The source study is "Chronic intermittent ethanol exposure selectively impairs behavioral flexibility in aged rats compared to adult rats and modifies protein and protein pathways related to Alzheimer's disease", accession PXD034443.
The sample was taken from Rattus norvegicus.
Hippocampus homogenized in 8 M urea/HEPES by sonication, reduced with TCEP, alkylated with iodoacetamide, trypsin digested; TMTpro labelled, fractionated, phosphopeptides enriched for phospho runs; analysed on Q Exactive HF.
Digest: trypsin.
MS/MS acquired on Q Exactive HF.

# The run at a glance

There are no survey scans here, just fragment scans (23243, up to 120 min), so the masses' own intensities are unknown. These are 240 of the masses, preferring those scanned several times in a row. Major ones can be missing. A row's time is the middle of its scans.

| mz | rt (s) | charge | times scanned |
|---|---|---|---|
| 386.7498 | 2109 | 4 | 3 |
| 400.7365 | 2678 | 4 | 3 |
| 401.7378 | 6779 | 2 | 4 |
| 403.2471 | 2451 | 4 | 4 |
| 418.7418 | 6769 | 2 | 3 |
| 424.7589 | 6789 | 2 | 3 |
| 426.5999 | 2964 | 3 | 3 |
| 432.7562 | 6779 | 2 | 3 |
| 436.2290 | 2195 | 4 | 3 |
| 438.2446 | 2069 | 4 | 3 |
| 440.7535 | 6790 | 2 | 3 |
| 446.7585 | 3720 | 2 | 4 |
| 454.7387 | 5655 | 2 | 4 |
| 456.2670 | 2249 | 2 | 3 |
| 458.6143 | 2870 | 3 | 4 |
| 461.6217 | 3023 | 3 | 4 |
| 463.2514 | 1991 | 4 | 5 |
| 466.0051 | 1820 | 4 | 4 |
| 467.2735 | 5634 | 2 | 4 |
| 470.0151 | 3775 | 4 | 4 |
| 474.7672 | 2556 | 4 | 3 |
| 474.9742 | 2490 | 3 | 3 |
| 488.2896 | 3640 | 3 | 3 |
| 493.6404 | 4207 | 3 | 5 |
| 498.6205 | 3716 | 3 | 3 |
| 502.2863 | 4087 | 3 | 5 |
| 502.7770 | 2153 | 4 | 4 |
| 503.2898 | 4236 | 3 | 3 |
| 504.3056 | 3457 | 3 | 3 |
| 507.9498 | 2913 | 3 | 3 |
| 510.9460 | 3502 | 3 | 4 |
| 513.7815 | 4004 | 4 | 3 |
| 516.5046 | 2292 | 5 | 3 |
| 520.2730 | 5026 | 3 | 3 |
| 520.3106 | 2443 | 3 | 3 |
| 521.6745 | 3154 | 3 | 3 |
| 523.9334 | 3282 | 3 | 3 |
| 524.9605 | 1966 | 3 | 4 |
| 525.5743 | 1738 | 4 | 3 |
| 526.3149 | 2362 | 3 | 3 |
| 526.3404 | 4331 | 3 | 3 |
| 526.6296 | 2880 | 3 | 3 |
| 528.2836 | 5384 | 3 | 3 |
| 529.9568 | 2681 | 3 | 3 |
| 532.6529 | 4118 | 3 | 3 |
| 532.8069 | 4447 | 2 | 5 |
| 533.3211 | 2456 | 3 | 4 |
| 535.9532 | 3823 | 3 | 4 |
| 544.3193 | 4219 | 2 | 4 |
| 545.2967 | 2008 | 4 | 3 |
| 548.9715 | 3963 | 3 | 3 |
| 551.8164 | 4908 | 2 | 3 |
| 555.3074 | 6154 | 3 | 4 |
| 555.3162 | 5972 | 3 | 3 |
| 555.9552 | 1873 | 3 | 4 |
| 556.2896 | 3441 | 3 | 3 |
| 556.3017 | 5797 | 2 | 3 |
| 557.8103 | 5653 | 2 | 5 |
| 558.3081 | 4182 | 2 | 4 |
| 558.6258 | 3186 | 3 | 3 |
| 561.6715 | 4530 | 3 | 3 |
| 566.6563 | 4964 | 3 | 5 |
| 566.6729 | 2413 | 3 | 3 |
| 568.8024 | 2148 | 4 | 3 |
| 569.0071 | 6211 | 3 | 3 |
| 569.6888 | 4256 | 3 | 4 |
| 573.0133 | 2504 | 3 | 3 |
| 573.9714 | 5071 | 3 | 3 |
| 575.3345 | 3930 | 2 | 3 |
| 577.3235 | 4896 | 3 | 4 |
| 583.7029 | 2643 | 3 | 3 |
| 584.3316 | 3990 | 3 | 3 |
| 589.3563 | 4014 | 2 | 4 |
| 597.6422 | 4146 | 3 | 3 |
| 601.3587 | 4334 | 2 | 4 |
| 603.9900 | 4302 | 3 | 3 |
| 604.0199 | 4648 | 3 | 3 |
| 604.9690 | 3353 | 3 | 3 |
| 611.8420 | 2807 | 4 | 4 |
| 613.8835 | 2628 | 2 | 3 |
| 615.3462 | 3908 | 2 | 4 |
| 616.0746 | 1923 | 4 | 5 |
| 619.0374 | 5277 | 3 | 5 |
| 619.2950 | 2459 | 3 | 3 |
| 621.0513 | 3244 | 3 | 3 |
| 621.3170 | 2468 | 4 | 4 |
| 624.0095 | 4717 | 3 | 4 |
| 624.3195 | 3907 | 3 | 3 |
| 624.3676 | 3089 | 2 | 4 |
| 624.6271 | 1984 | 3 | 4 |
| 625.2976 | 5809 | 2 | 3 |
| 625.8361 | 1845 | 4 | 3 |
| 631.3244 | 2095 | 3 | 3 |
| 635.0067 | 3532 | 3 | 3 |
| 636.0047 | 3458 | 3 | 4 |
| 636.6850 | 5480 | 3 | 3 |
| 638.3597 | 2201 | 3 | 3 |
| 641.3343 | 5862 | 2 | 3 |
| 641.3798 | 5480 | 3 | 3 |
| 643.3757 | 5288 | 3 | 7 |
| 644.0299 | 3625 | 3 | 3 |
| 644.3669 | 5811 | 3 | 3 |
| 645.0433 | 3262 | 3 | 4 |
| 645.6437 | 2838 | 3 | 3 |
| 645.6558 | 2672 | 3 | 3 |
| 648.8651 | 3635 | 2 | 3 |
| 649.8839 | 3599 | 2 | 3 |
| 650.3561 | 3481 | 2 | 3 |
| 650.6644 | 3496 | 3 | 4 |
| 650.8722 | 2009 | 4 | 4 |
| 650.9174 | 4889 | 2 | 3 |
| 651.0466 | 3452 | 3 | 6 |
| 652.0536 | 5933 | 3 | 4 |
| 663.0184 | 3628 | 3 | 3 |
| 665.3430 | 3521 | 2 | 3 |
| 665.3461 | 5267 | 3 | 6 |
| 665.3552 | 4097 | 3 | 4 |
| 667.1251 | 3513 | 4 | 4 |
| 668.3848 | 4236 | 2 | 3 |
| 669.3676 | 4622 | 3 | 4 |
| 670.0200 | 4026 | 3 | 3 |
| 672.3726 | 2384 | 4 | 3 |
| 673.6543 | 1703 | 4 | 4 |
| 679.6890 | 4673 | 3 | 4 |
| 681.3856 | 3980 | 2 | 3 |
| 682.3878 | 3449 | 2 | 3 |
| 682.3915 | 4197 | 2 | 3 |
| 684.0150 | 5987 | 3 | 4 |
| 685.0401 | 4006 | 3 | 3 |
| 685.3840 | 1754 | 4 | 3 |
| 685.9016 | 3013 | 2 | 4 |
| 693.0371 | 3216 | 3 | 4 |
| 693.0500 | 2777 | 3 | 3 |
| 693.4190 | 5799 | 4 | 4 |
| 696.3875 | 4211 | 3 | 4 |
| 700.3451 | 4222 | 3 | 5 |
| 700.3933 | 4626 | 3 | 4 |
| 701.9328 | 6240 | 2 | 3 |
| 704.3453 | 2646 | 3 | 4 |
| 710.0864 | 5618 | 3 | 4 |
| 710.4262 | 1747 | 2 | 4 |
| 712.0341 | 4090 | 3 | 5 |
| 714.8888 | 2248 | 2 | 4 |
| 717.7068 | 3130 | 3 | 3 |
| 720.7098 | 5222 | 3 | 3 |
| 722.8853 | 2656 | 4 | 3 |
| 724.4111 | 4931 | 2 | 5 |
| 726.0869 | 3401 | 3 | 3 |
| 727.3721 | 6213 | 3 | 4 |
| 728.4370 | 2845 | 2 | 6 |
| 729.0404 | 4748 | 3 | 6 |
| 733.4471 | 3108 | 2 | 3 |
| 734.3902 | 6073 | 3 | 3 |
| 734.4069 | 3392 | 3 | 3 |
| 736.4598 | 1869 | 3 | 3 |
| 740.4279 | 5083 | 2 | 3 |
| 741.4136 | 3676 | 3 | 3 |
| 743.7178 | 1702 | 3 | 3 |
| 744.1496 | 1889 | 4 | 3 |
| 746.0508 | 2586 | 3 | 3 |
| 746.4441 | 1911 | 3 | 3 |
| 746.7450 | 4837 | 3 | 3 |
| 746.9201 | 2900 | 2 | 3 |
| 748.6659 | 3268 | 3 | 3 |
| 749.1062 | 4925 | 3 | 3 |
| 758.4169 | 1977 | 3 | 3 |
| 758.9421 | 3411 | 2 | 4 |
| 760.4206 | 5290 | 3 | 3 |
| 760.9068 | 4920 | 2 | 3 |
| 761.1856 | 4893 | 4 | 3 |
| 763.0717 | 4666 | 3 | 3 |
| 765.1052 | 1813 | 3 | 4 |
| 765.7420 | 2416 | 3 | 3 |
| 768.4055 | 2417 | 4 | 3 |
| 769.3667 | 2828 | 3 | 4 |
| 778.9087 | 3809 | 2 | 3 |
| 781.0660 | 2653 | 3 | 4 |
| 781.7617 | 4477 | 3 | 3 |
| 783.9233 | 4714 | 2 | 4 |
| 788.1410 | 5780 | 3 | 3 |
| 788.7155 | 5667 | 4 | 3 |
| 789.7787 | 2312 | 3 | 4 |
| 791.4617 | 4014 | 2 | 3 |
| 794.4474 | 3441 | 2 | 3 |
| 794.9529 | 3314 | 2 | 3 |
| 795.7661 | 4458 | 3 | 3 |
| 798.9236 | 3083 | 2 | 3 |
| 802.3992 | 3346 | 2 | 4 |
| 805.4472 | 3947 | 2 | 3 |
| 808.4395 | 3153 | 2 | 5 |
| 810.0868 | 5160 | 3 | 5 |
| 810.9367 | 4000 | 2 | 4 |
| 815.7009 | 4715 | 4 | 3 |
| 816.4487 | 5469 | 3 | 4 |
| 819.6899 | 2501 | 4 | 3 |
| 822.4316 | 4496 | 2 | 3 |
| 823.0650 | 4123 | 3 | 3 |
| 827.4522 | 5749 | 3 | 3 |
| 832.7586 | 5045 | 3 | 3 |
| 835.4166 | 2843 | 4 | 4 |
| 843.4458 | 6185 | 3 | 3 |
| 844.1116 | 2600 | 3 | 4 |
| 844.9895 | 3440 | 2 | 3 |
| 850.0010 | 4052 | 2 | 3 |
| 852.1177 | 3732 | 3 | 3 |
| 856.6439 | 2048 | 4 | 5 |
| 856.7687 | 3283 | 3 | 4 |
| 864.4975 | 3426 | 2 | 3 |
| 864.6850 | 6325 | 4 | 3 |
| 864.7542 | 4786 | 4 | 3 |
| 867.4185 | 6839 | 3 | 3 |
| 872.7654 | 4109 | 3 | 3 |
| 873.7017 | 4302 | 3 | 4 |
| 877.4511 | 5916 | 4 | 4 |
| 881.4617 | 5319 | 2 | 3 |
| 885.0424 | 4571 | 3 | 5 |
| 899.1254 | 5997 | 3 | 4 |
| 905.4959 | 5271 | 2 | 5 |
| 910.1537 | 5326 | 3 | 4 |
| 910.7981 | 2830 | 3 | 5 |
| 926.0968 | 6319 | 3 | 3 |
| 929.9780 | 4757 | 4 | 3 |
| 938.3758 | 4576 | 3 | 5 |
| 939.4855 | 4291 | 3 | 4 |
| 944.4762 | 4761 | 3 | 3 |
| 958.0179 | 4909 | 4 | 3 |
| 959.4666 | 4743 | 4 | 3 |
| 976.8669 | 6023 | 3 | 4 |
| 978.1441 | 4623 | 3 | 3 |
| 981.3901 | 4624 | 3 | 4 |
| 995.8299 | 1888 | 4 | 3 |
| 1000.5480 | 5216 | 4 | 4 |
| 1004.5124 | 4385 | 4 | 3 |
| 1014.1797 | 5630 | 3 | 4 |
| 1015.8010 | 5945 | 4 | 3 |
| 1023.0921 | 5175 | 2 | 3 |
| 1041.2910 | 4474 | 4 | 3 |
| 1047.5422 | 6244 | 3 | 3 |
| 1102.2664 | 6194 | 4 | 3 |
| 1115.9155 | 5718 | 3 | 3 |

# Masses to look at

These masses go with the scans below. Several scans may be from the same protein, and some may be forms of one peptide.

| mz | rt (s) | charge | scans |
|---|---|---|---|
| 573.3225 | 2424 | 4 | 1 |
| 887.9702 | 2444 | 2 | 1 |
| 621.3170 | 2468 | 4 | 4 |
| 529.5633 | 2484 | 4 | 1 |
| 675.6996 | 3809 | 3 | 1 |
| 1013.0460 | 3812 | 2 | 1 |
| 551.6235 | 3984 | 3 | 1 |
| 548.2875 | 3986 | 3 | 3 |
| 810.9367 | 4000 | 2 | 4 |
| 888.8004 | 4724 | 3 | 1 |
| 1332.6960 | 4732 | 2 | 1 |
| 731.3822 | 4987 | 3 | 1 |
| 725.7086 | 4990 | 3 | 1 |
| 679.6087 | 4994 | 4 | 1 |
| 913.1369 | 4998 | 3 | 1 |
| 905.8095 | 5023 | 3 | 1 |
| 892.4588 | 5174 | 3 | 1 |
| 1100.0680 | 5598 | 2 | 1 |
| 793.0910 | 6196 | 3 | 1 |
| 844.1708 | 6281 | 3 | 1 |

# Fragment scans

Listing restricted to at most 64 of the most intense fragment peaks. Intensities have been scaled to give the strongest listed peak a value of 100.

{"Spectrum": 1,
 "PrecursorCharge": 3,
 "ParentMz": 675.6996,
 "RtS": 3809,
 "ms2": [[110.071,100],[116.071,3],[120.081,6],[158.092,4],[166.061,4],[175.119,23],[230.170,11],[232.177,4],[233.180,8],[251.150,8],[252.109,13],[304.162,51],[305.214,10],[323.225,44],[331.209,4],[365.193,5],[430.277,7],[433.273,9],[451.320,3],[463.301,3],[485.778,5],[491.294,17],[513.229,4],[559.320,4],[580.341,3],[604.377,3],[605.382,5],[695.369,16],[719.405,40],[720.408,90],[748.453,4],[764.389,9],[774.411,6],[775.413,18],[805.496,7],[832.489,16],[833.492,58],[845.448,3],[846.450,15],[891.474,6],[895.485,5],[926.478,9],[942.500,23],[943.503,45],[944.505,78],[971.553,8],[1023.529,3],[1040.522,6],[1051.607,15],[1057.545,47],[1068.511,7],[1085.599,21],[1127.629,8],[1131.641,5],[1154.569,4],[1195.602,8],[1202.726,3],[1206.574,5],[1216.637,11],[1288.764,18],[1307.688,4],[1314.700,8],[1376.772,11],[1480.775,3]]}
Top candidate: (tmtpro)-WIDIHNPATNEVVGR
Confidence: 0.99
Next best: none in contention
Peak identities: 110.071 = immonium H, 158.092 = y1-NH3, 175.119 = y1, 305.214 = cleaved tag, 331.209 = y3, 365.193 = internal-IHN, 430.277 = y4, 463.301 = a1, 491.294 = b1, 513.229 = internal-PATNE, 559.320 = y5, 604.377 = b2, 719.405 = b3, 774.411 = y7, 832.489 = b4, 845.448 = y8, 942.500 = y9

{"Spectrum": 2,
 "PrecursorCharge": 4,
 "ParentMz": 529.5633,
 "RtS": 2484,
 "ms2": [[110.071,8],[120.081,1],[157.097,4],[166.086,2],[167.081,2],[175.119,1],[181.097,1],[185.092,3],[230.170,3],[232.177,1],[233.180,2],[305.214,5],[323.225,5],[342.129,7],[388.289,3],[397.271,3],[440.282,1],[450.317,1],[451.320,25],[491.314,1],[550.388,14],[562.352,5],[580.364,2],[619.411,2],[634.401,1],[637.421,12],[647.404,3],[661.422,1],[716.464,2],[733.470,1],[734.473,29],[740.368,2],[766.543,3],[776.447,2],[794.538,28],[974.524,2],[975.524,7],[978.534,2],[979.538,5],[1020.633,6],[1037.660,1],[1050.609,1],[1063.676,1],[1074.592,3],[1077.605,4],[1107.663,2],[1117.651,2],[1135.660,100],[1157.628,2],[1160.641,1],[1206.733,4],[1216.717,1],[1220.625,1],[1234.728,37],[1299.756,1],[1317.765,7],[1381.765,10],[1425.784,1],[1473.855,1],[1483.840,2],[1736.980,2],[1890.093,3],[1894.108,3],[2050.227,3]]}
Top candidate: (tmtpro)-GK(tmtpro)PEDVM(ox)PSVK(tmtpro)
Confidence: 0.99
Next best: none in contention
Peak identities: 157.097 = internal-PS-CO, 167.081 = internal-PS-H2O, 185.092 = internal-PS, 305.214 = cleaved tag, 342.129 = internal-PED, 451.320 = y1, 550.388 = y2, 619.411 = y3-H2O, 637.421 = y3, 716.464 = y4-H2O, 734.473 = y4, 766.543 = a2, 794.538 = b2, 1020.633 = b4, 1107.663 = a5, 1117.651 = b5-H2O, 1135.660 = b5, 1160.641 = y8-CH4SO, 1206.733 = a6, 1216.717 = b6-H2O, 1234.728 = b6, 1317.765 = b7-CH4SO, 1381.765 = b7, 1736.980 = y10-NH3

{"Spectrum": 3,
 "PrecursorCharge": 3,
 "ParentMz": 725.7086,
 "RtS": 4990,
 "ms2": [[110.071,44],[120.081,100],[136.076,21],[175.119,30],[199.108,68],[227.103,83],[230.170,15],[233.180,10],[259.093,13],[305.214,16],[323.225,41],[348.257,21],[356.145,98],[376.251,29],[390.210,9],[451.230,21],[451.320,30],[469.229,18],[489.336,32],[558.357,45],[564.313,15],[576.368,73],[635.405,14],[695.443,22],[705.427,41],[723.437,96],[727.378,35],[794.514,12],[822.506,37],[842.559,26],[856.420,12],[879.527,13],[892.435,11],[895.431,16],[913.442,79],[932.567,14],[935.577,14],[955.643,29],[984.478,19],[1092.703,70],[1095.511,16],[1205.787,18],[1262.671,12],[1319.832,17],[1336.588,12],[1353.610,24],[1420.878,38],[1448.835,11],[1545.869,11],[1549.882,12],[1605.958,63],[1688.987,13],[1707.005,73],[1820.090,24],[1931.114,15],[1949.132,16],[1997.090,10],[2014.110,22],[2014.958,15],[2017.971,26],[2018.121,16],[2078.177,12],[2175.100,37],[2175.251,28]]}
Top candidate: (tmtpro)-AISFVGSN(-nh3)QAGEYIFER
Confidence: 0.45
Next best: (tmtpro)-AISFVGSNQ(-nh3)AGEYIFER [0.25]
Peak identities under the best match: 120.081 = immonium F, 136.076 = immonium Y, 175.119 = y1, 305.214 = cleaved tag, 348.257 = a1, 376.251 = b1, 451.230 = y3, 489.336 = b2, 558.357 = b3-H2O, 564.313 = y4, 576.368 = b3, 695.443 = a4, 705.427 = b4-H2O, 723.437 = b4, 727.378 = y5, 794.514 = a5, 822.506 = b5, 856.420 = y6, 879.527 = b6, 895.431 = y7-H2O, 913.442 = y7, 984.478 = y8, 1095.511 = y9-NH3, 1262.671 = b10, 1336.588 = y12-NH3, 1353.610 = y12, 2175.100 = precursor

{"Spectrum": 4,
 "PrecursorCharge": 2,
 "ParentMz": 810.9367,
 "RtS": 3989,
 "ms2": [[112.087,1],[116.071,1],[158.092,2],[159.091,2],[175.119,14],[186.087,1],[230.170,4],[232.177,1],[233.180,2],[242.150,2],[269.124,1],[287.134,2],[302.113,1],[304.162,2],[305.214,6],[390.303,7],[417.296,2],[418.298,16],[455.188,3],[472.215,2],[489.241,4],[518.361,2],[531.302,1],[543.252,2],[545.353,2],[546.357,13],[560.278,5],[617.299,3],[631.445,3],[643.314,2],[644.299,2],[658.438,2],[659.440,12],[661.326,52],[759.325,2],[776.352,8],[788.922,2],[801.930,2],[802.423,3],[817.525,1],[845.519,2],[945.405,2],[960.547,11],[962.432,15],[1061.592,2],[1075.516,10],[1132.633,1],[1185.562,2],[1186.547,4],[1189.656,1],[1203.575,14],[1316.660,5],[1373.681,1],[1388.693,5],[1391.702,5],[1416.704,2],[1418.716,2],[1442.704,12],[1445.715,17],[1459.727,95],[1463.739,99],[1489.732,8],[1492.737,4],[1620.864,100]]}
Top candidate: (tmtpro)-LQIWDTAGQER
Confidence: 0.30
Next best: (tmtpro)-LQLWDTAGQER [0.30]; (tmtpro)-IQLWDTAGQER [0.20]; (tmtpro)-IQIWDTAGQER [0.10]
Peak identities under the best match: 112.087 = immonium R-NH3, 158.092 = y1-NH3, 159.091 = immonium W, 175.119 = y1, 287.134 = y2-NH3, 304.162 = y2, 305.214 = cleaved tag, 390.303 = a1, 418.298 = b1, 472.215 = y4-NH3, 489.241 = y4, 518.361 = a2, 543.252 = y5-NH3, 546.357 = b2, 560.278 = y5, 631.445 = a3, 643.314 = y6-H2O, 644.299 = y6-NH3, 659.440 = b3, 661.326 = y6, 759.325 = y7-NH3, 776.352 = y7, 801.930 = precursor-H2O^2, 802.423 = precursor-NH3^2, 817.525 = a4, 845.519 = b4, 945.405 = y8-NH3, 960.547 = b5, 962.432 = y8, 1061.592 = b6, 1075.516 = y9, 1132.633 = b7, 1185.562 = y10-H2O, 1186.547 = y10-NH3, 1189.656 = b8, 1203.575 = y10, 1620.864 = precursor

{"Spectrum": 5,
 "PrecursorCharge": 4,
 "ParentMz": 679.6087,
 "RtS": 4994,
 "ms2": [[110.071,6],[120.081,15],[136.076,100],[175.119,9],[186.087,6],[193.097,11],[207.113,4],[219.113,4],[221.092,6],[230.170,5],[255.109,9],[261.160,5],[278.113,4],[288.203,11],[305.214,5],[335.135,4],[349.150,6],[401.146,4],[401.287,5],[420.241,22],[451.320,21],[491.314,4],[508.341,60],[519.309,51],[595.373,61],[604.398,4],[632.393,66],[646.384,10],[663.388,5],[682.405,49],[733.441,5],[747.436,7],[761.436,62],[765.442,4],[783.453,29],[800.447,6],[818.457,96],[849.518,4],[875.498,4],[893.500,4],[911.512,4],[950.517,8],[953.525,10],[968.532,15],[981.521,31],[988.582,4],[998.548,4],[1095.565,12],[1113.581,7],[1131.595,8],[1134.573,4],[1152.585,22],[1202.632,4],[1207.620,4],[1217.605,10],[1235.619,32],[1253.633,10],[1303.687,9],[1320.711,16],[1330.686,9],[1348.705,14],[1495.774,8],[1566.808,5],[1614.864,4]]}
Top candidate: (tmtpro)-DVLEGYNGTIFAYGQTSSGK(tmtpro)
Confidence: 0.99
Next best: none in contention
Peak identities: 120.081 = immonium F, 136.076 = immonium Y, 186.087 = internal-GQ, 193.097 = internal-GY-CO, 219.113 = internal-FA, 221.092 = internal-GY, 261.160 = internal-IF, 278.113 = internal-YN, 305.214 = cleaved tag, 335.135 = internal-GYN, 349.150 = internal-YGQ, 420.241 = b1, 451.320 = y1, 491.314 = a2, 508.341 = y2, 519.309 = b2, 595.373 = y3, 604.398 = a3, 632.393 = b3, 682.405 = y4, 733.441 = a4, 761.436 = b4, 765.442 = y5-H2O, 783.453 = y5, 800.447 = b5-H2O, 818.457 = b5, 893.500 = y6-H2O, 911.512 = y6, 950.517 = y7-H2O, 953.525 = a6, 968.532 = y7, 981.521 = b6, 1095.565 = b7, 1113.581 = y8-H2O, 1131.595 = y8, 1134.573 = b8-H2O, 1152.585 = b8, 1202.632 = y9, 1235.619 = b9-H2O, 1253.633 = b9, 1348.705 = b10-H2O, 1495.774 = b11-H2O, 1566.808 = b12-H2O

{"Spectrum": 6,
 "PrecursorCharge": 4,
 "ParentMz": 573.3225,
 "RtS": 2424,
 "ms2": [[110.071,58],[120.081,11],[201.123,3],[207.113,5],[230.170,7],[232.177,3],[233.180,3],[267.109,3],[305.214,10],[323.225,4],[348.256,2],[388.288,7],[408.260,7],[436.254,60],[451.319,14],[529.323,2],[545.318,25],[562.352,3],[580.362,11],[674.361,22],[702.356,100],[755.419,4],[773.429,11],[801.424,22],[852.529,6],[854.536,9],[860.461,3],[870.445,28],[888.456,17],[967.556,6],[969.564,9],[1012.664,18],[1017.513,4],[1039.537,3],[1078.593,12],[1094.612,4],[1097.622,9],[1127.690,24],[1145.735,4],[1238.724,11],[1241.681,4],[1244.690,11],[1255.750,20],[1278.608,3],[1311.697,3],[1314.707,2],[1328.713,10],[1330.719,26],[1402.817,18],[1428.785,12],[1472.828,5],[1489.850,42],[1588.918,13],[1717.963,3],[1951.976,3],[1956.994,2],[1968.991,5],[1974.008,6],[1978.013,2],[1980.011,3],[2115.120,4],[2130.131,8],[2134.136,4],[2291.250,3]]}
Top candidate: (tmtpro)-MHEVSFQDK(tmtpro)EK(tmtpro)
Confidence: 0.99
Next best: none in contention
Peak identities: 110.071 = immonium H, 120.081 = immonium F, 267.109 = internal-HE, 305.214 = cleaved tag, 408.260 = a1, 436.254 = b1, 451.319 = y1, 545.318 = a2, 562.352 = y2-H2O, 580.362 = y2, 674.361 = a3, 702.356 = b3, 773.429 = a4, 801.424 = b4, 860.461 = a5, 870.445 = b5-H2O, 888.456 = b5, 1012.664 = y3, 1017.513 = b6-H2O, 1127.690 = y4, 1238.724 = y5-NH3, 1255.750 = y5, 1278.608 = b8, 1402.817 = y6, 1472.828 = y7-NH3, 1489.850 = y7, 1588.918 = y8, 1717.963 = y9

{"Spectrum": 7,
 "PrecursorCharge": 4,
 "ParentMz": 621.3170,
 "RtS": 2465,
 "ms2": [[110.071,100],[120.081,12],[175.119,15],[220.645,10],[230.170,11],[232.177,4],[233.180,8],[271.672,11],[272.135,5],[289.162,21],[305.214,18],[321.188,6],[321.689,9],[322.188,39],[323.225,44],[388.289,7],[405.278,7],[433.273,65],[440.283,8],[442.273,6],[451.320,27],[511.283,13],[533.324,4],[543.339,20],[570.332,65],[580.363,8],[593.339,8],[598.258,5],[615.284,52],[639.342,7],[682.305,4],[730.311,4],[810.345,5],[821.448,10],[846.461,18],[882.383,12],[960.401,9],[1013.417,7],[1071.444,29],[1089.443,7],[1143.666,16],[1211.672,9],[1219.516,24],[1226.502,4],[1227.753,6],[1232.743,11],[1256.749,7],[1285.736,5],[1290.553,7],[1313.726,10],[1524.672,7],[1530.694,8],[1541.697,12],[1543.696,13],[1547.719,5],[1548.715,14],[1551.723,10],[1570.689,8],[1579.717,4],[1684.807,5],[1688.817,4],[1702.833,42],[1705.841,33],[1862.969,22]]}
Top candidate: not identified

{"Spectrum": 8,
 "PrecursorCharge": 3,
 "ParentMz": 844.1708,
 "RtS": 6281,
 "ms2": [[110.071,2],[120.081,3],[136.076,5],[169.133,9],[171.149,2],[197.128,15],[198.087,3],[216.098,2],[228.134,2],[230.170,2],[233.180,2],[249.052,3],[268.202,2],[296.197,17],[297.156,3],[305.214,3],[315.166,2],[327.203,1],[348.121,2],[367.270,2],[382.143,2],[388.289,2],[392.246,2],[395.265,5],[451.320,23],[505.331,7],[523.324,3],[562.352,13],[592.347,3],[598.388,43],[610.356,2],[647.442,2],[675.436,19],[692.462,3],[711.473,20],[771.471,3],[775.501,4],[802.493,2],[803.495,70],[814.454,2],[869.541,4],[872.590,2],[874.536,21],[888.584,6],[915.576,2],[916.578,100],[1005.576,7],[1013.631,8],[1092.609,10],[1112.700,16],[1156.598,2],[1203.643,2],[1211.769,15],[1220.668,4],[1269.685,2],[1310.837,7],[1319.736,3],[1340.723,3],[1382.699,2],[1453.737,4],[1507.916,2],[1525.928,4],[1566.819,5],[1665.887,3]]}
Top candidate: (tmtpro)-SLGLQIPVVVQSMYIFK(tmtpro)
Confidence: 0.99
Next best: none in contention
Peak identities: 120.081 = immonium F, 136.076 = immonium Y, 169.133 = internal-PV-CO, 197.128 = internal-PV, 198.087 = internal-QS-H2O, 216.098 = internal-QS, 228.134 = internal-VQ, 296.197 = internal-PVV, 297.156 = internal-VQS-H2O, 305.214 = cleaved tag, 315.166 = internal-VQS, 327.203 = internal-VVQ, 382.143 = internal-SMY, 392.246 = b1, 395.265 = internal-PVVV, 451.320 = y1, 505.331 = b2, 523.324 = internal-PVVVQ, 562.352 = b3, 598.388 = y2, 610.356 = internal-PVVVQS, 647.442 = a4, 675.436 = b4, 711.473 = y3, 775.501 = a5, 803.495 = b5, 874.536 = y4, 888.584 = a6, 916.578 = b6, 1005.576 = y5, 1013.631 = b7, 1092.609 = y6, 1112.700 = b8, 1203.643 = y7-NH3, 1211.769 = b9, 1220.668 = y7, 1310.837 = b10, 1319.736 = y8, 1507.916 = b12-H2O, 1525.928 = b12

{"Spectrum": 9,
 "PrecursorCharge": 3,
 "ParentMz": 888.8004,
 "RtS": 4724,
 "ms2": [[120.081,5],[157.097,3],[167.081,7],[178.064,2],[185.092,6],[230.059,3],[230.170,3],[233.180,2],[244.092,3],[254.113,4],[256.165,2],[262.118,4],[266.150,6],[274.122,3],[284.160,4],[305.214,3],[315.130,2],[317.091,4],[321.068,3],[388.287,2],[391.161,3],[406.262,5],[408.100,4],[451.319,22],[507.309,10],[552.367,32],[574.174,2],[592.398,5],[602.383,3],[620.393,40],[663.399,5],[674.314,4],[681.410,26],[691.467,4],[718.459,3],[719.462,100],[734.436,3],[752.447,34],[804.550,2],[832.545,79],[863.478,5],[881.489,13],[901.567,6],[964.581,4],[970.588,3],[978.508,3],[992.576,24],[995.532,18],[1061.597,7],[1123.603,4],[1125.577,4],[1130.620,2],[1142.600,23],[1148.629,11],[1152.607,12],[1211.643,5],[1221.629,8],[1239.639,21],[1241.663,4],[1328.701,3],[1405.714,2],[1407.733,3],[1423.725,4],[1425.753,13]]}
Top candidate: (tmtpro)-TTIVIC(cam)C(cam)SPSVFNEAETK(tmtpro)
Confidence: 0.99
Next best: none in contention
Peak identities: 120.081 = immonium F, 157.097 = internal-SP-CO, 167.081 = internal-SP-H2O, 185.092 = internal-SP, 244.092 = internal-NE, 262.118 = internal-FN, 266.150 = internal-PSV-H2O, 274.122 = internal-IC(cam), 284.160 = internal-PSV, 305.214 = cleaved tag, 315.130 = internal-NEA, 321.068 = internal-C(cam)C(cam), 391.161 = internal-FNE, 406.262 = b1, 408.100 = internal-C(cam)C(cam)S, 451.319 = y1, 507.309 = b2, 552.367 = y2, 592.398 = a3, 602.383 = b3-H2O, 620.393 = b3, 663.399 = y3-H2O, 674.314 = internal-PSVFNE, 681.410 = y3, 691.467 = a4, 719.462 = b4, 734.436 = y4-H2O, 752.447 = y4, 804.550 = a5, 832.545 = b5, 863.478 = y5-H2O, 881.489 = y5, 964.581 = a6, 978.508 = y6-NH3, 992.576 = b6, 995.532 = y6, 1125.577 = y7-NH3, 1142.600 = y7, 1152.607 = b7, 1211.643 = a8, 1221.629 = b8-H2O, 1239.639 = b8, 1241.663 = y8, 1328.701 = y9, 1405.714 = b10-H2O, 1407.733 = y10-H2O, 1423.725 = b10, 1425.753 = y10

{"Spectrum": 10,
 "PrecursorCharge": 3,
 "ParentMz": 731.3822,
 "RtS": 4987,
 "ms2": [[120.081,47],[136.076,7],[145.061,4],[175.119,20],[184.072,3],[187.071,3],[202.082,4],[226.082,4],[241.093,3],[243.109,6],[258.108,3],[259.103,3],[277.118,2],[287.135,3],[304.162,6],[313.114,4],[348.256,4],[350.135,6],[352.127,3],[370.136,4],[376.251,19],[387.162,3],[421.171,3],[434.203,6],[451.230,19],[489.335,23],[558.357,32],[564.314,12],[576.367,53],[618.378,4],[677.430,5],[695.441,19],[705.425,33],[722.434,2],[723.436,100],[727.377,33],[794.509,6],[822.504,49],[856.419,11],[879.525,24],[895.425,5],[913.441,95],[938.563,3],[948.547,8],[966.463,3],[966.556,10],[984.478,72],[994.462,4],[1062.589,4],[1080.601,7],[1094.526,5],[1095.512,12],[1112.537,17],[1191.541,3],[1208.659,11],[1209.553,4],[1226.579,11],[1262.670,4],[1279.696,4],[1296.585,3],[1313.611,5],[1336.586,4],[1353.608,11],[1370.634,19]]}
Top candidate: (tmtpro)-AISFVGSNQAGEYIFER
Confidence: 0.99
Next best: none in contention
Peak identities: 120.081 = immonium F, 136.076 = immonium Y, 145.061 = internal-GS, 175.119 = y1, 184.072 = internal-SN-H2O, 187.071 = internal-GE, 202.082 = internal-SN, 241.093 = internal-GSN-H2O, 243.109 = internal-NQ, 258.108 = internal-AGE, 259.103 = internal-GSN, 277.118 = internal-FE, 287.135 = y2-NH3, 304.162 = y2, 348.256 = a1, 350.135 = internal-GEY, 376.251 = b1, 387.162 = internal-GSNQ, 421.171 = internal-AGEY, 434.203 = y3-NH3, 451.230 = y3, 489.335 = b2, 558.357 = b3-H2O, 564.314 = y4, 576.367 = b3, 695.441 = a4, 705.425 = b4-H2O, 723.436 = b4, 727.377 = y5, 794.509 = a5, 822.504 = b5, 856.419 = y6, 879.525 = b6, 895.425 = y7-H2O, 913.441 = y7, 938.563 = a7, 948.547 = b7-H2O, 966.463 = y8-H2O, 966.556 = b7, 984.478 = y8, 1062.589 = b8-H2O, 1080.601 = b8, 1094.526 = y9-H2O, 1095.512 = y9-NH3, 1112.537 = y9, 1208.659 = b9, 1209.553 = y10-NH3, 1226.579 = y10, 1262.670 = b10-NH3, 1279.696 = b10, 1296.585 = y11-NH3, 1313.611 = y11, 1353.608 = y12-NH3, 1370.634 = y12

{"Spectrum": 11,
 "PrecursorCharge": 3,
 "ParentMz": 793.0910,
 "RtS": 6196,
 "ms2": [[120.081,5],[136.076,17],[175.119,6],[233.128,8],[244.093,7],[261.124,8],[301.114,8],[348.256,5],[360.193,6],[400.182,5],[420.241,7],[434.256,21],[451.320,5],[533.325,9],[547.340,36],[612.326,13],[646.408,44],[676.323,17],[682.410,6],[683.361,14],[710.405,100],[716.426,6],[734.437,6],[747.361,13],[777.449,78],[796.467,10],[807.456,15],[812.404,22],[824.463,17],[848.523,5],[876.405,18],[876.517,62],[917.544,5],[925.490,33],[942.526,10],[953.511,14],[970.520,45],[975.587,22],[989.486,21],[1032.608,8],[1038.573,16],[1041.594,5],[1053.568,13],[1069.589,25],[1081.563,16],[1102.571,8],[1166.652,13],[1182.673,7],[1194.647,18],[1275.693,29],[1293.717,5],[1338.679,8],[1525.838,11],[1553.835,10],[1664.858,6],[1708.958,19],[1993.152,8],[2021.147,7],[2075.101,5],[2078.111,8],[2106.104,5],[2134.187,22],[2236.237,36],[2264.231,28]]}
Top candidate: (tmtpro)-DILMVVGNEIIEAPM(ox)AWR
Confidence: 0.99
Next best: none in contention
Peak identities: 175.119 = y1, 301.114 = internal-GNE, 400.182 = internal-VGNE, 420.241 = b1, 533.325 = b2, 612.326 = y5-CH4SO, 646.408 = b3, 676.323 = y5, 683.361 = y6-CH4SO, 747.361 = y6, 777.449 = b4, 812.404 = y7-CH4SO, 848.523 = a5, 876.405 = y7, 876.517 = b5, 925.490 = y8-CH4SO, 975.587 = b6, 989.486 = y8, 1032.608 = b7, 1038.573 = y9-CH4SO, 1102.571 = y9, 1275.693 = b9, 1338.679 = y12-CH4SO

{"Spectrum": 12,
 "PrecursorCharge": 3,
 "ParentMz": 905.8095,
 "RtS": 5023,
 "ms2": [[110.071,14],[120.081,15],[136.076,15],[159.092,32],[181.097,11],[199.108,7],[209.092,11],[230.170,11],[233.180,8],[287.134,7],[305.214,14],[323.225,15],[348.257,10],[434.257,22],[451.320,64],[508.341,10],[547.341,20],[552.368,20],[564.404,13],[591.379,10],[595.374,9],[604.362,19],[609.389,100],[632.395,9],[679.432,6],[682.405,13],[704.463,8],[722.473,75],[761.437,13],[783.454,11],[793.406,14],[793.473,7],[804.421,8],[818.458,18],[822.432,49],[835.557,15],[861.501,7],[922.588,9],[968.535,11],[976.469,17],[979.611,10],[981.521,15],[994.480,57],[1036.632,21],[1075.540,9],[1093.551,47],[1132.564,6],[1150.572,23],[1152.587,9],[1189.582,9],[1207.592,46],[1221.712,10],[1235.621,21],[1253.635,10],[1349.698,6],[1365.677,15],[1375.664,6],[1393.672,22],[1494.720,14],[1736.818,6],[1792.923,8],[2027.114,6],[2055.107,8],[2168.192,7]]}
The same neutral mass as scan 5, in a different charge state and at about the same time. Recurring here: that scan's b8, b9, y1, y2, y3, y4, y5 and y7.
Top candidate: (tmtpro)-DVLEGYNGTIFAYGQTSSGK(tmtpro)
Confidence: 0.99
Next best: none in contention
Peak identities: 120.081 = immonium F, 136.076 = immonium Y, 287.134 = internal-GQT, 305.214 = cleaved tag, 451.320 = y1, 508.341 = y2, 595.374 = y3, 632.395 = b3, 682.405 = y4, 761.437 = b4, 783.454 = y5, 818.458 = b5, 968.535 = y7, 981.521 = b6, 1152.587 = b8, 1235.621 = b9-H2O, 1253.635 = b9, 1349.698 = y10

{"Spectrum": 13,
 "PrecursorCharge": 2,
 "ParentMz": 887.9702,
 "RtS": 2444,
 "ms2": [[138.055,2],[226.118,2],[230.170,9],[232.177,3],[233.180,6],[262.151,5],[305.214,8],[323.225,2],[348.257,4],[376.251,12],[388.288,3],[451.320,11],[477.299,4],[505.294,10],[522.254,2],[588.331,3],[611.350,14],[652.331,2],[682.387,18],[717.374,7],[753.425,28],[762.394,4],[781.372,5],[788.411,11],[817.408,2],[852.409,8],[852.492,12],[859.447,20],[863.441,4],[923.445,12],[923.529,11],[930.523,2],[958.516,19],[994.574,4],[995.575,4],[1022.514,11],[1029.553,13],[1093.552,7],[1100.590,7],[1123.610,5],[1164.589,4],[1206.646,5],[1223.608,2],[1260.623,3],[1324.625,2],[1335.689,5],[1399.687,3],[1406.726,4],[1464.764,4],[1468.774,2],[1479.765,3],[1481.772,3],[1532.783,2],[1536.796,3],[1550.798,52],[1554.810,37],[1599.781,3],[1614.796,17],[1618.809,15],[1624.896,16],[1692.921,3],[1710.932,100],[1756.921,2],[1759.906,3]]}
Top candidate: (tmtpro)-AEM(ox)EAAVAAC(cam)K(tmtpro)
Confidence: 0.99
Next best: none in contention
Peak identities: 305.214 = cleaved tag, 348.257 = a1, 376.251 = b1, 451.320 = y1, 477.299 = a2, 505.294 = b2, 588.331 = b3-CH4SO, 611.350 = y2, 652.331 = b3, 682.387 = y3, 717.374 = b4-CH4SO, 753.425 = y4, 781.372 = b4, 788.411 = b5-CH4SO, 852.409 = b5, 852.492 = y5, 859.447 = b6-CH4SO, 923.445 = b6, 923.529 = y6, 958.516 = b7-CH4SO, 994.574 = y7, 995.575 = y7+i, 1022.514 = b7, 1029.553 = b8-CH4SO, 1093.552 = b8, 1100.590 = b9-CH4SO, 1123.610 = y8, 1164.589 = b9, 1206.646 = y9-CH4SO, 1260.623 = b10-CH4SO, 1324.625 = b10, 1335.689 = y10-CH4SO, 1399.687 = y10

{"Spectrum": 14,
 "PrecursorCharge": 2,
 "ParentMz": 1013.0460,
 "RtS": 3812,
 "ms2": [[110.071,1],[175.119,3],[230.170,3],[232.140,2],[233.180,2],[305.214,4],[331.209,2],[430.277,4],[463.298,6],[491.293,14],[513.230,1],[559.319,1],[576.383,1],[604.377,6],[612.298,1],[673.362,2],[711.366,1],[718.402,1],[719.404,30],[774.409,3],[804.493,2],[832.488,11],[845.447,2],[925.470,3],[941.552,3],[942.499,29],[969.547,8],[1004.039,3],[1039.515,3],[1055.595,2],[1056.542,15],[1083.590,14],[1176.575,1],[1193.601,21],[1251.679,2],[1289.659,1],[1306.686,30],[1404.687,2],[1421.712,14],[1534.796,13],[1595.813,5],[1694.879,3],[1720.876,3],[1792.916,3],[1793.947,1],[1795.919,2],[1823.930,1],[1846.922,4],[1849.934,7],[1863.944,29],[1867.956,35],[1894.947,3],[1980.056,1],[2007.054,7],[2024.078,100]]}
Same neutral mass as scan 1, in a different charge state and at about the same time. Shared peaks include that scan's b4, y1, y3, y4, y5, y7, y8 and y9.
Top candidate: (tmtpro)-WIDIHNPATNEVVGR
Confidence: 0.99
Next best: none in contention
Peak identities: 110.071 = immonium H, 175.119 = y1, 232.140 = y2, 305.214 = cleaved tag, 331.209 = y3, 430.277 = y4, 463.298 = a1, 491.293 = b1, 513.230 = internal-PATNE, 559.319 = y5, 576.383 = a2, 604.377 = b2, 612.298 = internal-PATNEV, 673.362 = y6, 711.366 = y13^2, 719.404 = b3, 774.409 = y7, 804.493 = a4, 832.488 = b4, 845.447 = y8, 925.470 = y9-NH3, 941.552 = a5, 942.499 = y9, 969.547 = b5, 1004.039 = precursor-H2O^2, 1039.515 = y10-NH3, 1055.595 = a6, 1056.542 = y10, 1083.590 = b6, 1176.575 = y11-NH3, 1193.601 = y11, 1251.679 = b8, 1289.659 = y12-NH3, 1306.686 = y12, 1404.687 = y13-NH3, 1421.712 = y13, 1534.796 = y14, 1595.813 = b11, 1694.879 = b12, 1793.947 = b13

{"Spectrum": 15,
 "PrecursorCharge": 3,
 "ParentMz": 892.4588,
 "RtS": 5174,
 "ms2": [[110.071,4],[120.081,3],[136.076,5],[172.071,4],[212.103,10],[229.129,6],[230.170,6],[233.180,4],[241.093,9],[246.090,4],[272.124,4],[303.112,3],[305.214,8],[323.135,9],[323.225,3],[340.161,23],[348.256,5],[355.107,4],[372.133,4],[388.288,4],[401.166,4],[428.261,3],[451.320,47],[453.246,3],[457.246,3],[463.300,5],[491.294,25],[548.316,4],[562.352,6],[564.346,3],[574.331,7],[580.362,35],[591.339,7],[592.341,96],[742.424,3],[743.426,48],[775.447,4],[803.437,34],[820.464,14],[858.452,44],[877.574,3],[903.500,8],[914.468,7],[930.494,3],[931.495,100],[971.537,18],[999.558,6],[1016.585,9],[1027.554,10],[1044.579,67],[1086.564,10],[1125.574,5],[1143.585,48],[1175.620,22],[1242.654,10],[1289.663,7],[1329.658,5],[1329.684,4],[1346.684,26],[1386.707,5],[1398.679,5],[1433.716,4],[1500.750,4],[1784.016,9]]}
Top candidate: (tmtpro)-WTPNQLMNGSVGDLDYEK(tmtpro)
Confidence: 0.99
Next best: none in contention
Peak identities: 136.076 = immonium Y, 172.071 = internal-NG, 212.103 = internal-PN, 246.090 = internal-MN, 272.124 = internal-VGD, 303.112 = internal-MNG, 305.214 = cleaved tag, 340.161 = internal-PNQ, 401.166 = internal-GDLD, 451.320 = y1, 453.246 = internal-PNQL, 463.300 = a1, 491.294 = b1, 562.352 = y2-H2O, 564.346 = a2, 574.331 = b2-H2O, 580.362 = y2, 592.341 = b2, 743.426 = y3, 775.447 = a4, 803.437 = b4, 858.452 = y4, 903.500 = a5, 914.468 = b5-NH3, 931.495 = b5, 971.537 = y5, 1016.585 = a6, 1027.554 = b6-NH3, 1044.579 = b6, 1086.564 = y6, 1125.574 = y7-H2O, 1143.585 = y7, 1175.620 = b7, 1242.654 = y8, 1289.663 = b8, 1329.658 = b9-NH3, 1329.684 = y9, 1346.684 = b9, 1386.707 = y10, 1433.716 = b10, 1500.750 = y11

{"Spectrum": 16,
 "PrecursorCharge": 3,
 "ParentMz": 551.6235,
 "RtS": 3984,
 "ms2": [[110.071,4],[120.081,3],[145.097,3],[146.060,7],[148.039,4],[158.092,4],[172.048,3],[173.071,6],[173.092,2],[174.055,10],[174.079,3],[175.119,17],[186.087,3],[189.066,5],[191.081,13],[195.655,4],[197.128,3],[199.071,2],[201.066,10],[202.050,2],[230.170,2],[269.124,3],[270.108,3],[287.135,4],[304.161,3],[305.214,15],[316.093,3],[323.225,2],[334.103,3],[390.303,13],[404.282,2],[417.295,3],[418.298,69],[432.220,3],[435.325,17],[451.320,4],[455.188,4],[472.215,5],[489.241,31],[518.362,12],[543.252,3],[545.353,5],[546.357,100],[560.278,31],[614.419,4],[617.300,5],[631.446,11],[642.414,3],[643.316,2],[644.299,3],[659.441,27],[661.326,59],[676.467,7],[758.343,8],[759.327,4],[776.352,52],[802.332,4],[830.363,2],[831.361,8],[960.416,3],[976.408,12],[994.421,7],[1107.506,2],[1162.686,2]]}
Top candidate: (tmtpro)-LQIW(diox)DTAGQER
Confidence: 0.70
Next best: (tmtpro)-LQLW(diox)DTAGQER [0.15]
Peak identities under the best match: 145.097 = internal-TA-CO, 158.092 = y1-NH3, 173.092 = internal-TA, 175.119 = y1, 186.087 = internal-GQ, 287.135 = y2-NH3, 304.161 = y2, 305.214 = cleaved tag, 334.103 = internal-W(diox)D, 390.303 = a1, 418.298 = b1, 432.220 = y3, 472.215 = y4-NH3, 489.241 = y4, 518.362 = a2, 543.252 = y5-NH3, 546.357 = b2, 560.278 = y5, 631.446 = a3, 642.414 = b3-NH3, 643.316 = y6-H2O, 644.299 = y6-NH3, 659.441 = b3, 661.326 = y6, 758.343 = y7-H2O, 759.327 = y7-NH3, 776.352 = y7, 976.408 = y8-H2O, 994.421 = y8, 1107.506 = y9

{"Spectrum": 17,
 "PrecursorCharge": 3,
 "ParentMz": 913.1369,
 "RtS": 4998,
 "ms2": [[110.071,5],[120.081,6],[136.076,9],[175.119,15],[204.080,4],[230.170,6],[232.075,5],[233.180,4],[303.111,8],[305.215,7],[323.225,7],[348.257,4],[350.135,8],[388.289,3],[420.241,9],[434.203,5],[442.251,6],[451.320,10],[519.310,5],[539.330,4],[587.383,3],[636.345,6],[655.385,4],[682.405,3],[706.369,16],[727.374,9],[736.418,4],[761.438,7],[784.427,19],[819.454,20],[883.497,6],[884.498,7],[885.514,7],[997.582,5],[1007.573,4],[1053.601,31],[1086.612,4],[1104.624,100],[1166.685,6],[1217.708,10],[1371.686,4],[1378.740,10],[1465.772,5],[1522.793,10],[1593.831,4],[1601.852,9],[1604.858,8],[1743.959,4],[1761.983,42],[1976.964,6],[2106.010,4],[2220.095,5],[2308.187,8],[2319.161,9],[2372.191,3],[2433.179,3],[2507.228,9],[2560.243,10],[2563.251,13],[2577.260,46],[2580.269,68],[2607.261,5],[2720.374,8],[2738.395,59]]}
Top candidate: not identified

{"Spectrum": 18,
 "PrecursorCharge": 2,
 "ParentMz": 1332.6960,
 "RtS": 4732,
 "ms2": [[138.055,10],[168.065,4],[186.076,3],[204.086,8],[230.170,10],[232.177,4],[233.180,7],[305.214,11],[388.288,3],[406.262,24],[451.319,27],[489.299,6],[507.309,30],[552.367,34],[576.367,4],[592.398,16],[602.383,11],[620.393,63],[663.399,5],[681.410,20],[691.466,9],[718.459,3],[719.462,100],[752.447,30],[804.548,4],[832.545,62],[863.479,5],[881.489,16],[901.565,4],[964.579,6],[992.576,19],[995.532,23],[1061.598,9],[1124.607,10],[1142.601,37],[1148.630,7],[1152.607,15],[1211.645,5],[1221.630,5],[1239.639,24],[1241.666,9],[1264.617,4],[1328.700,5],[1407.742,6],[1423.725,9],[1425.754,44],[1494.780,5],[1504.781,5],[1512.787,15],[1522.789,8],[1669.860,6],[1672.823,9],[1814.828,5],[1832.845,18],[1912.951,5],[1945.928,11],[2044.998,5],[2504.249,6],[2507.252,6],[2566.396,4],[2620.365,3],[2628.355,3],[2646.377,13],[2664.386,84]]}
Same neutral mass as scan 9, at another charge and at about the same time. Shared peaks include that scan's y3, y4, y5, y6, y7, y8, y9 and y10.
Top candidate: (tmtpro)-TTIVIC(cam)C(cam)SPSVFNEAETK(tmtpro)
Confidence: 0.99
Next best: none in contention
Peak identities: 305.214 = cleaved tag, 406.262 = b1, 451.319 = y1, 489.299 = b2-H2O, 507.309 = b2, 552.367 = y2, 592.398 = a3, 602.383 = b3-H2O, 620.393 = b3, 663.399 = y3-H2O, 681.410 = y3, 691.466 = a4, 719.462 = b4, 752.447 = y4, 804.548 = a5, 832.545 = b5, 863.479 = y5-H2O, 881.489 = y5, 964.579 = a6, 992.576 = b6, 995.532 = y6, 1124.607 = a7, 1142.601 = y7, 1152.607 = b7, 1211.645 = a8, 1221.630 = b8-H2O, 1239.639 = b8, 1241.666 = y8, 1328.700 = y9, 1407.742 = y10-H2O, 1423.725 = b10, 1425.754 = y10, 1494.780 = y11-H2O, 1504.781 = b11-H2O, 1512.787 = y11, 1522.789 = b11, 1669.860 = b12, 1672.823 = y12, 1814.828 = y13-H2O, 1832.845 = y13, 1912.951 = b14, 1945.928 = y14, 2044.998 = y15, 2664.386 = precursor

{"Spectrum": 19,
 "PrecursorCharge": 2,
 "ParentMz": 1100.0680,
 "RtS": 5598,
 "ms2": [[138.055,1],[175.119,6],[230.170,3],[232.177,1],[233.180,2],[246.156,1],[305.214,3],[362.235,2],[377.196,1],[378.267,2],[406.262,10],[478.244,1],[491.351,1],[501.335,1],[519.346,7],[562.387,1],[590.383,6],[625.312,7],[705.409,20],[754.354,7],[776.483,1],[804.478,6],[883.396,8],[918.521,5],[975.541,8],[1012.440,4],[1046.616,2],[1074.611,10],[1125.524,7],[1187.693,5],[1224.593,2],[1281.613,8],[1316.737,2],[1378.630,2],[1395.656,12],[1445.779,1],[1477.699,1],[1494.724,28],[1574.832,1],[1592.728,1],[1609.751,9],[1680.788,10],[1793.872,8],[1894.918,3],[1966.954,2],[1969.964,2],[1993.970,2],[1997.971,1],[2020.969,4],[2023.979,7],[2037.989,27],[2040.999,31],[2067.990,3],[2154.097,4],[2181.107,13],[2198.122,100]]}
Top candidate: (tmtpro)-TLADVNGVIEEEFTMAR
Confidence: 0.99
Next best: none in contention
Peak identities: 175.119 = y1, 246.156 = y2, 305.214 = cleaved tag, 377.196 = y3, 378.267 = a1, 406.262 = b1, 478.244 = y4, 491.351 = a2, 501.335 = b2-H2O, 519.346 = b2, 562.387 = a3, 590.383 = b3, 625.312 = y5, 705.409 = b4, 754.354 = y6, 776.483 = a5, 804.478 = b5, 883.396 = y7, 918.521 = b6, 975.541 = b7, 1012.440 = y8, 1046.616 = a8, 1074.611 = b8, 1125.524 = y9, 1187.693 = b9, 1224.593 = y10, 1281.613 = y11, 1316.737 = b10, 1378.630 = y12-NH3, 1395.656 = y12, 1445.779 = b11, 1477.699 = y13-NH3, 1494.724 = y13, 1574.832 = b12, 1592.728 = y14-NH3, 1609.751 = y14, 1680.788 = y15, 1793.872 = y16

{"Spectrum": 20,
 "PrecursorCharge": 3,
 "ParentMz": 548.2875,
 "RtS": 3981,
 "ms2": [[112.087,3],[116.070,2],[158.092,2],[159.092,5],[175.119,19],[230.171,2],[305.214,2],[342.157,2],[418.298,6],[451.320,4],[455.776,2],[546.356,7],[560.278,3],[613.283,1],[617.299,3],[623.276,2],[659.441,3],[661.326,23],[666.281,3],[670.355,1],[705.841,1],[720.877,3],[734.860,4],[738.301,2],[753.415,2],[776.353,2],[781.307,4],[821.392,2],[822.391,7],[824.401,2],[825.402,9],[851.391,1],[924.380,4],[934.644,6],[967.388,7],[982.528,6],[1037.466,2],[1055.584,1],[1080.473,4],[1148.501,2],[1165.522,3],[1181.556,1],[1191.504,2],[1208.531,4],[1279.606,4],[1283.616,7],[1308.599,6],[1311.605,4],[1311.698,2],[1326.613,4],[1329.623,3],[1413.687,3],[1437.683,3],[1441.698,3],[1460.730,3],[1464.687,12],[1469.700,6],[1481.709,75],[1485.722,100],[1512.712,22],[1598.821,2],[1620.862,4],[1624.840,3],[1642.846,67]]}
Top candidate: (tmtpro)-LQIWDTAGQER plus a sodium ion in place of a proton (+21.982 Da), site not determined
Confidence: 0.70
Next best: (tmtpro)-LQLWDTAGQER plus a sodium ion in place of a proton (+21.982 Da), site not determined [0.15]
Peak identities under the best match: 112.087 = immonium R-NH3, 158.092 = y1-NH3, 159.092 = immonium W, 175.119 = y1, 305.214 = cleaved tag, 418.298 = b1, 546.356 = b2, 560.278 = y5, 613.283 = y10^2, 659.441 = b3, 661.326 = y6, 781.307 = y7-NH3, 967.388 = y8-NH3, 982.528 = b5, 1080.473 = y9-NH3, 1208.531 = y10-NH3, 1642.846 = precursor

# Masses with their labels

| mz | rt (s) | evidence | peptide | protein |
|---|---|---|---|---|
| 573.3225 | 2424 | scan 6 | (tmtpro)-MHEVSFQDK(tmtpro)EK(tmtpro) | Kif5c |
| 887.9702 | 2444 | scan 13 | (tmtpro)-AEM(ox)EAAVAAC(cam)K(tmtpro) | Aldh6a1 |
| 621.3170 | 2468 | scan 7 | no label | - |
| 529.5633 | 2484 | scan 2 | (tmtpro)-GK(tmtpro)PEDVM(ox)PSVK(tmtpro) | Ubfd1 |
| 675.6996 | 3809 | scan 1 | (tmtpro)-WIDIHNPATNEVVGR | Aldh6a1 |
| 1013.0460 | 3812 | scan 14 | (tmtpro)-WIDIHNPATNEVVGR | Aldh6a1 |
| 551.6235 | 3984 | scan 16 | (tmtpro)-LQIW(diox)DTAGQER (I or L uncertain) | Rab1b (or a close relative) |
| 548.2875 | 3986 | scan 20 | (tmtpro)-LQIWDTAGQER, carrying a sodium ion in place of a proton (+21.982 Da) at an undetermined site (I or L uncertain) | Rab1b (or a close relative) |
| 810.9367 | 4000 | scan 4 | (tmtpro)-LQIWDTAGQER (I or L uncertain) | Rab1b (or a close relative) |
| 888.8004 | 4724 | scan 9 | (tmtpro)-TTIVIC(cam)C(cam)SPSVFNEAETK(tmtpro) | Kif5c |
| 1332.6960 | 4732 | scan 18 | (tmtpro)-TTIVIC(cam)C(cam)SPSVFNEAETK(tmtpro) | Kif5c |
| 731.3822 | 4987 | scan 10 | (tmtpro)-AISFVGSNQAGEYIFER | Aldh6a1 |
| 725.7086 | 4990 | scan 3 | (tmtpro)-AISFVGSN(-nh3)QAGEYIFER (only a guess) | Aldh6a1, if the peptide is right |
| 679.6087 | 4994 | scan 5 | (tmtpro)-DVLEGYNGTIFAYGQTSSGK(tmtpro) | Kif5c (or a close relative) |
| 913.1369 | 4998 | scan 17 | no label | - |
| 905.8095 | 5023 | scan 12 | (tmtpro)-DVLEGYNGTIFAYGQTSSGK(tmtpro) | Kif5c (or a close relative) |
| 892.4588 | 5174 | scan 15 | (tmtpro)-WTPNQLMNGSVGDLDYEK(tmtpro) | Sgsm1 |
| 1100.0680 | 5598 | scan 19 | (tmtpro)-TLADVNGVIEEEFTMAR | Kif5c |
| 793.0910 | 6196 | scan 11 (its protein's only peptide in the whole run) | (tmtpro)-DILMVVGNEIIEAPM(ox)AWR | Gatm (rests on one peptide) |
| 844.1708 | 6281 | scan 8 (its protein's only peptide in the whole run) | (tmtpro)-SLGLQIPVVVQSMYIFK(tmtpro) | Phyhd1 (rests on one peptide) |

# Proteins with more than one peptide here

- Scans 1, 10, 13 and 14: 3 peptides of Methylmalonate-semialdehyde/malonate-semialdehyde dehydrogenase [acylating], mitochondrial (Aldh6a1, Q02253). These scans cover residues 56-70, 77-87 and 256-272 of its 535 residues. Scan 3 may belong here too.
- Scans 5, 6, 9, 12, 18 and 19: 4 peptides of Kinesin heavy chain isoform 5C (Kif5c, P56536). These scans cover residues 73-92, 298-315, 571-587 and 676-686 of its 955 residues. 1 of the peptides could also come from a close relative.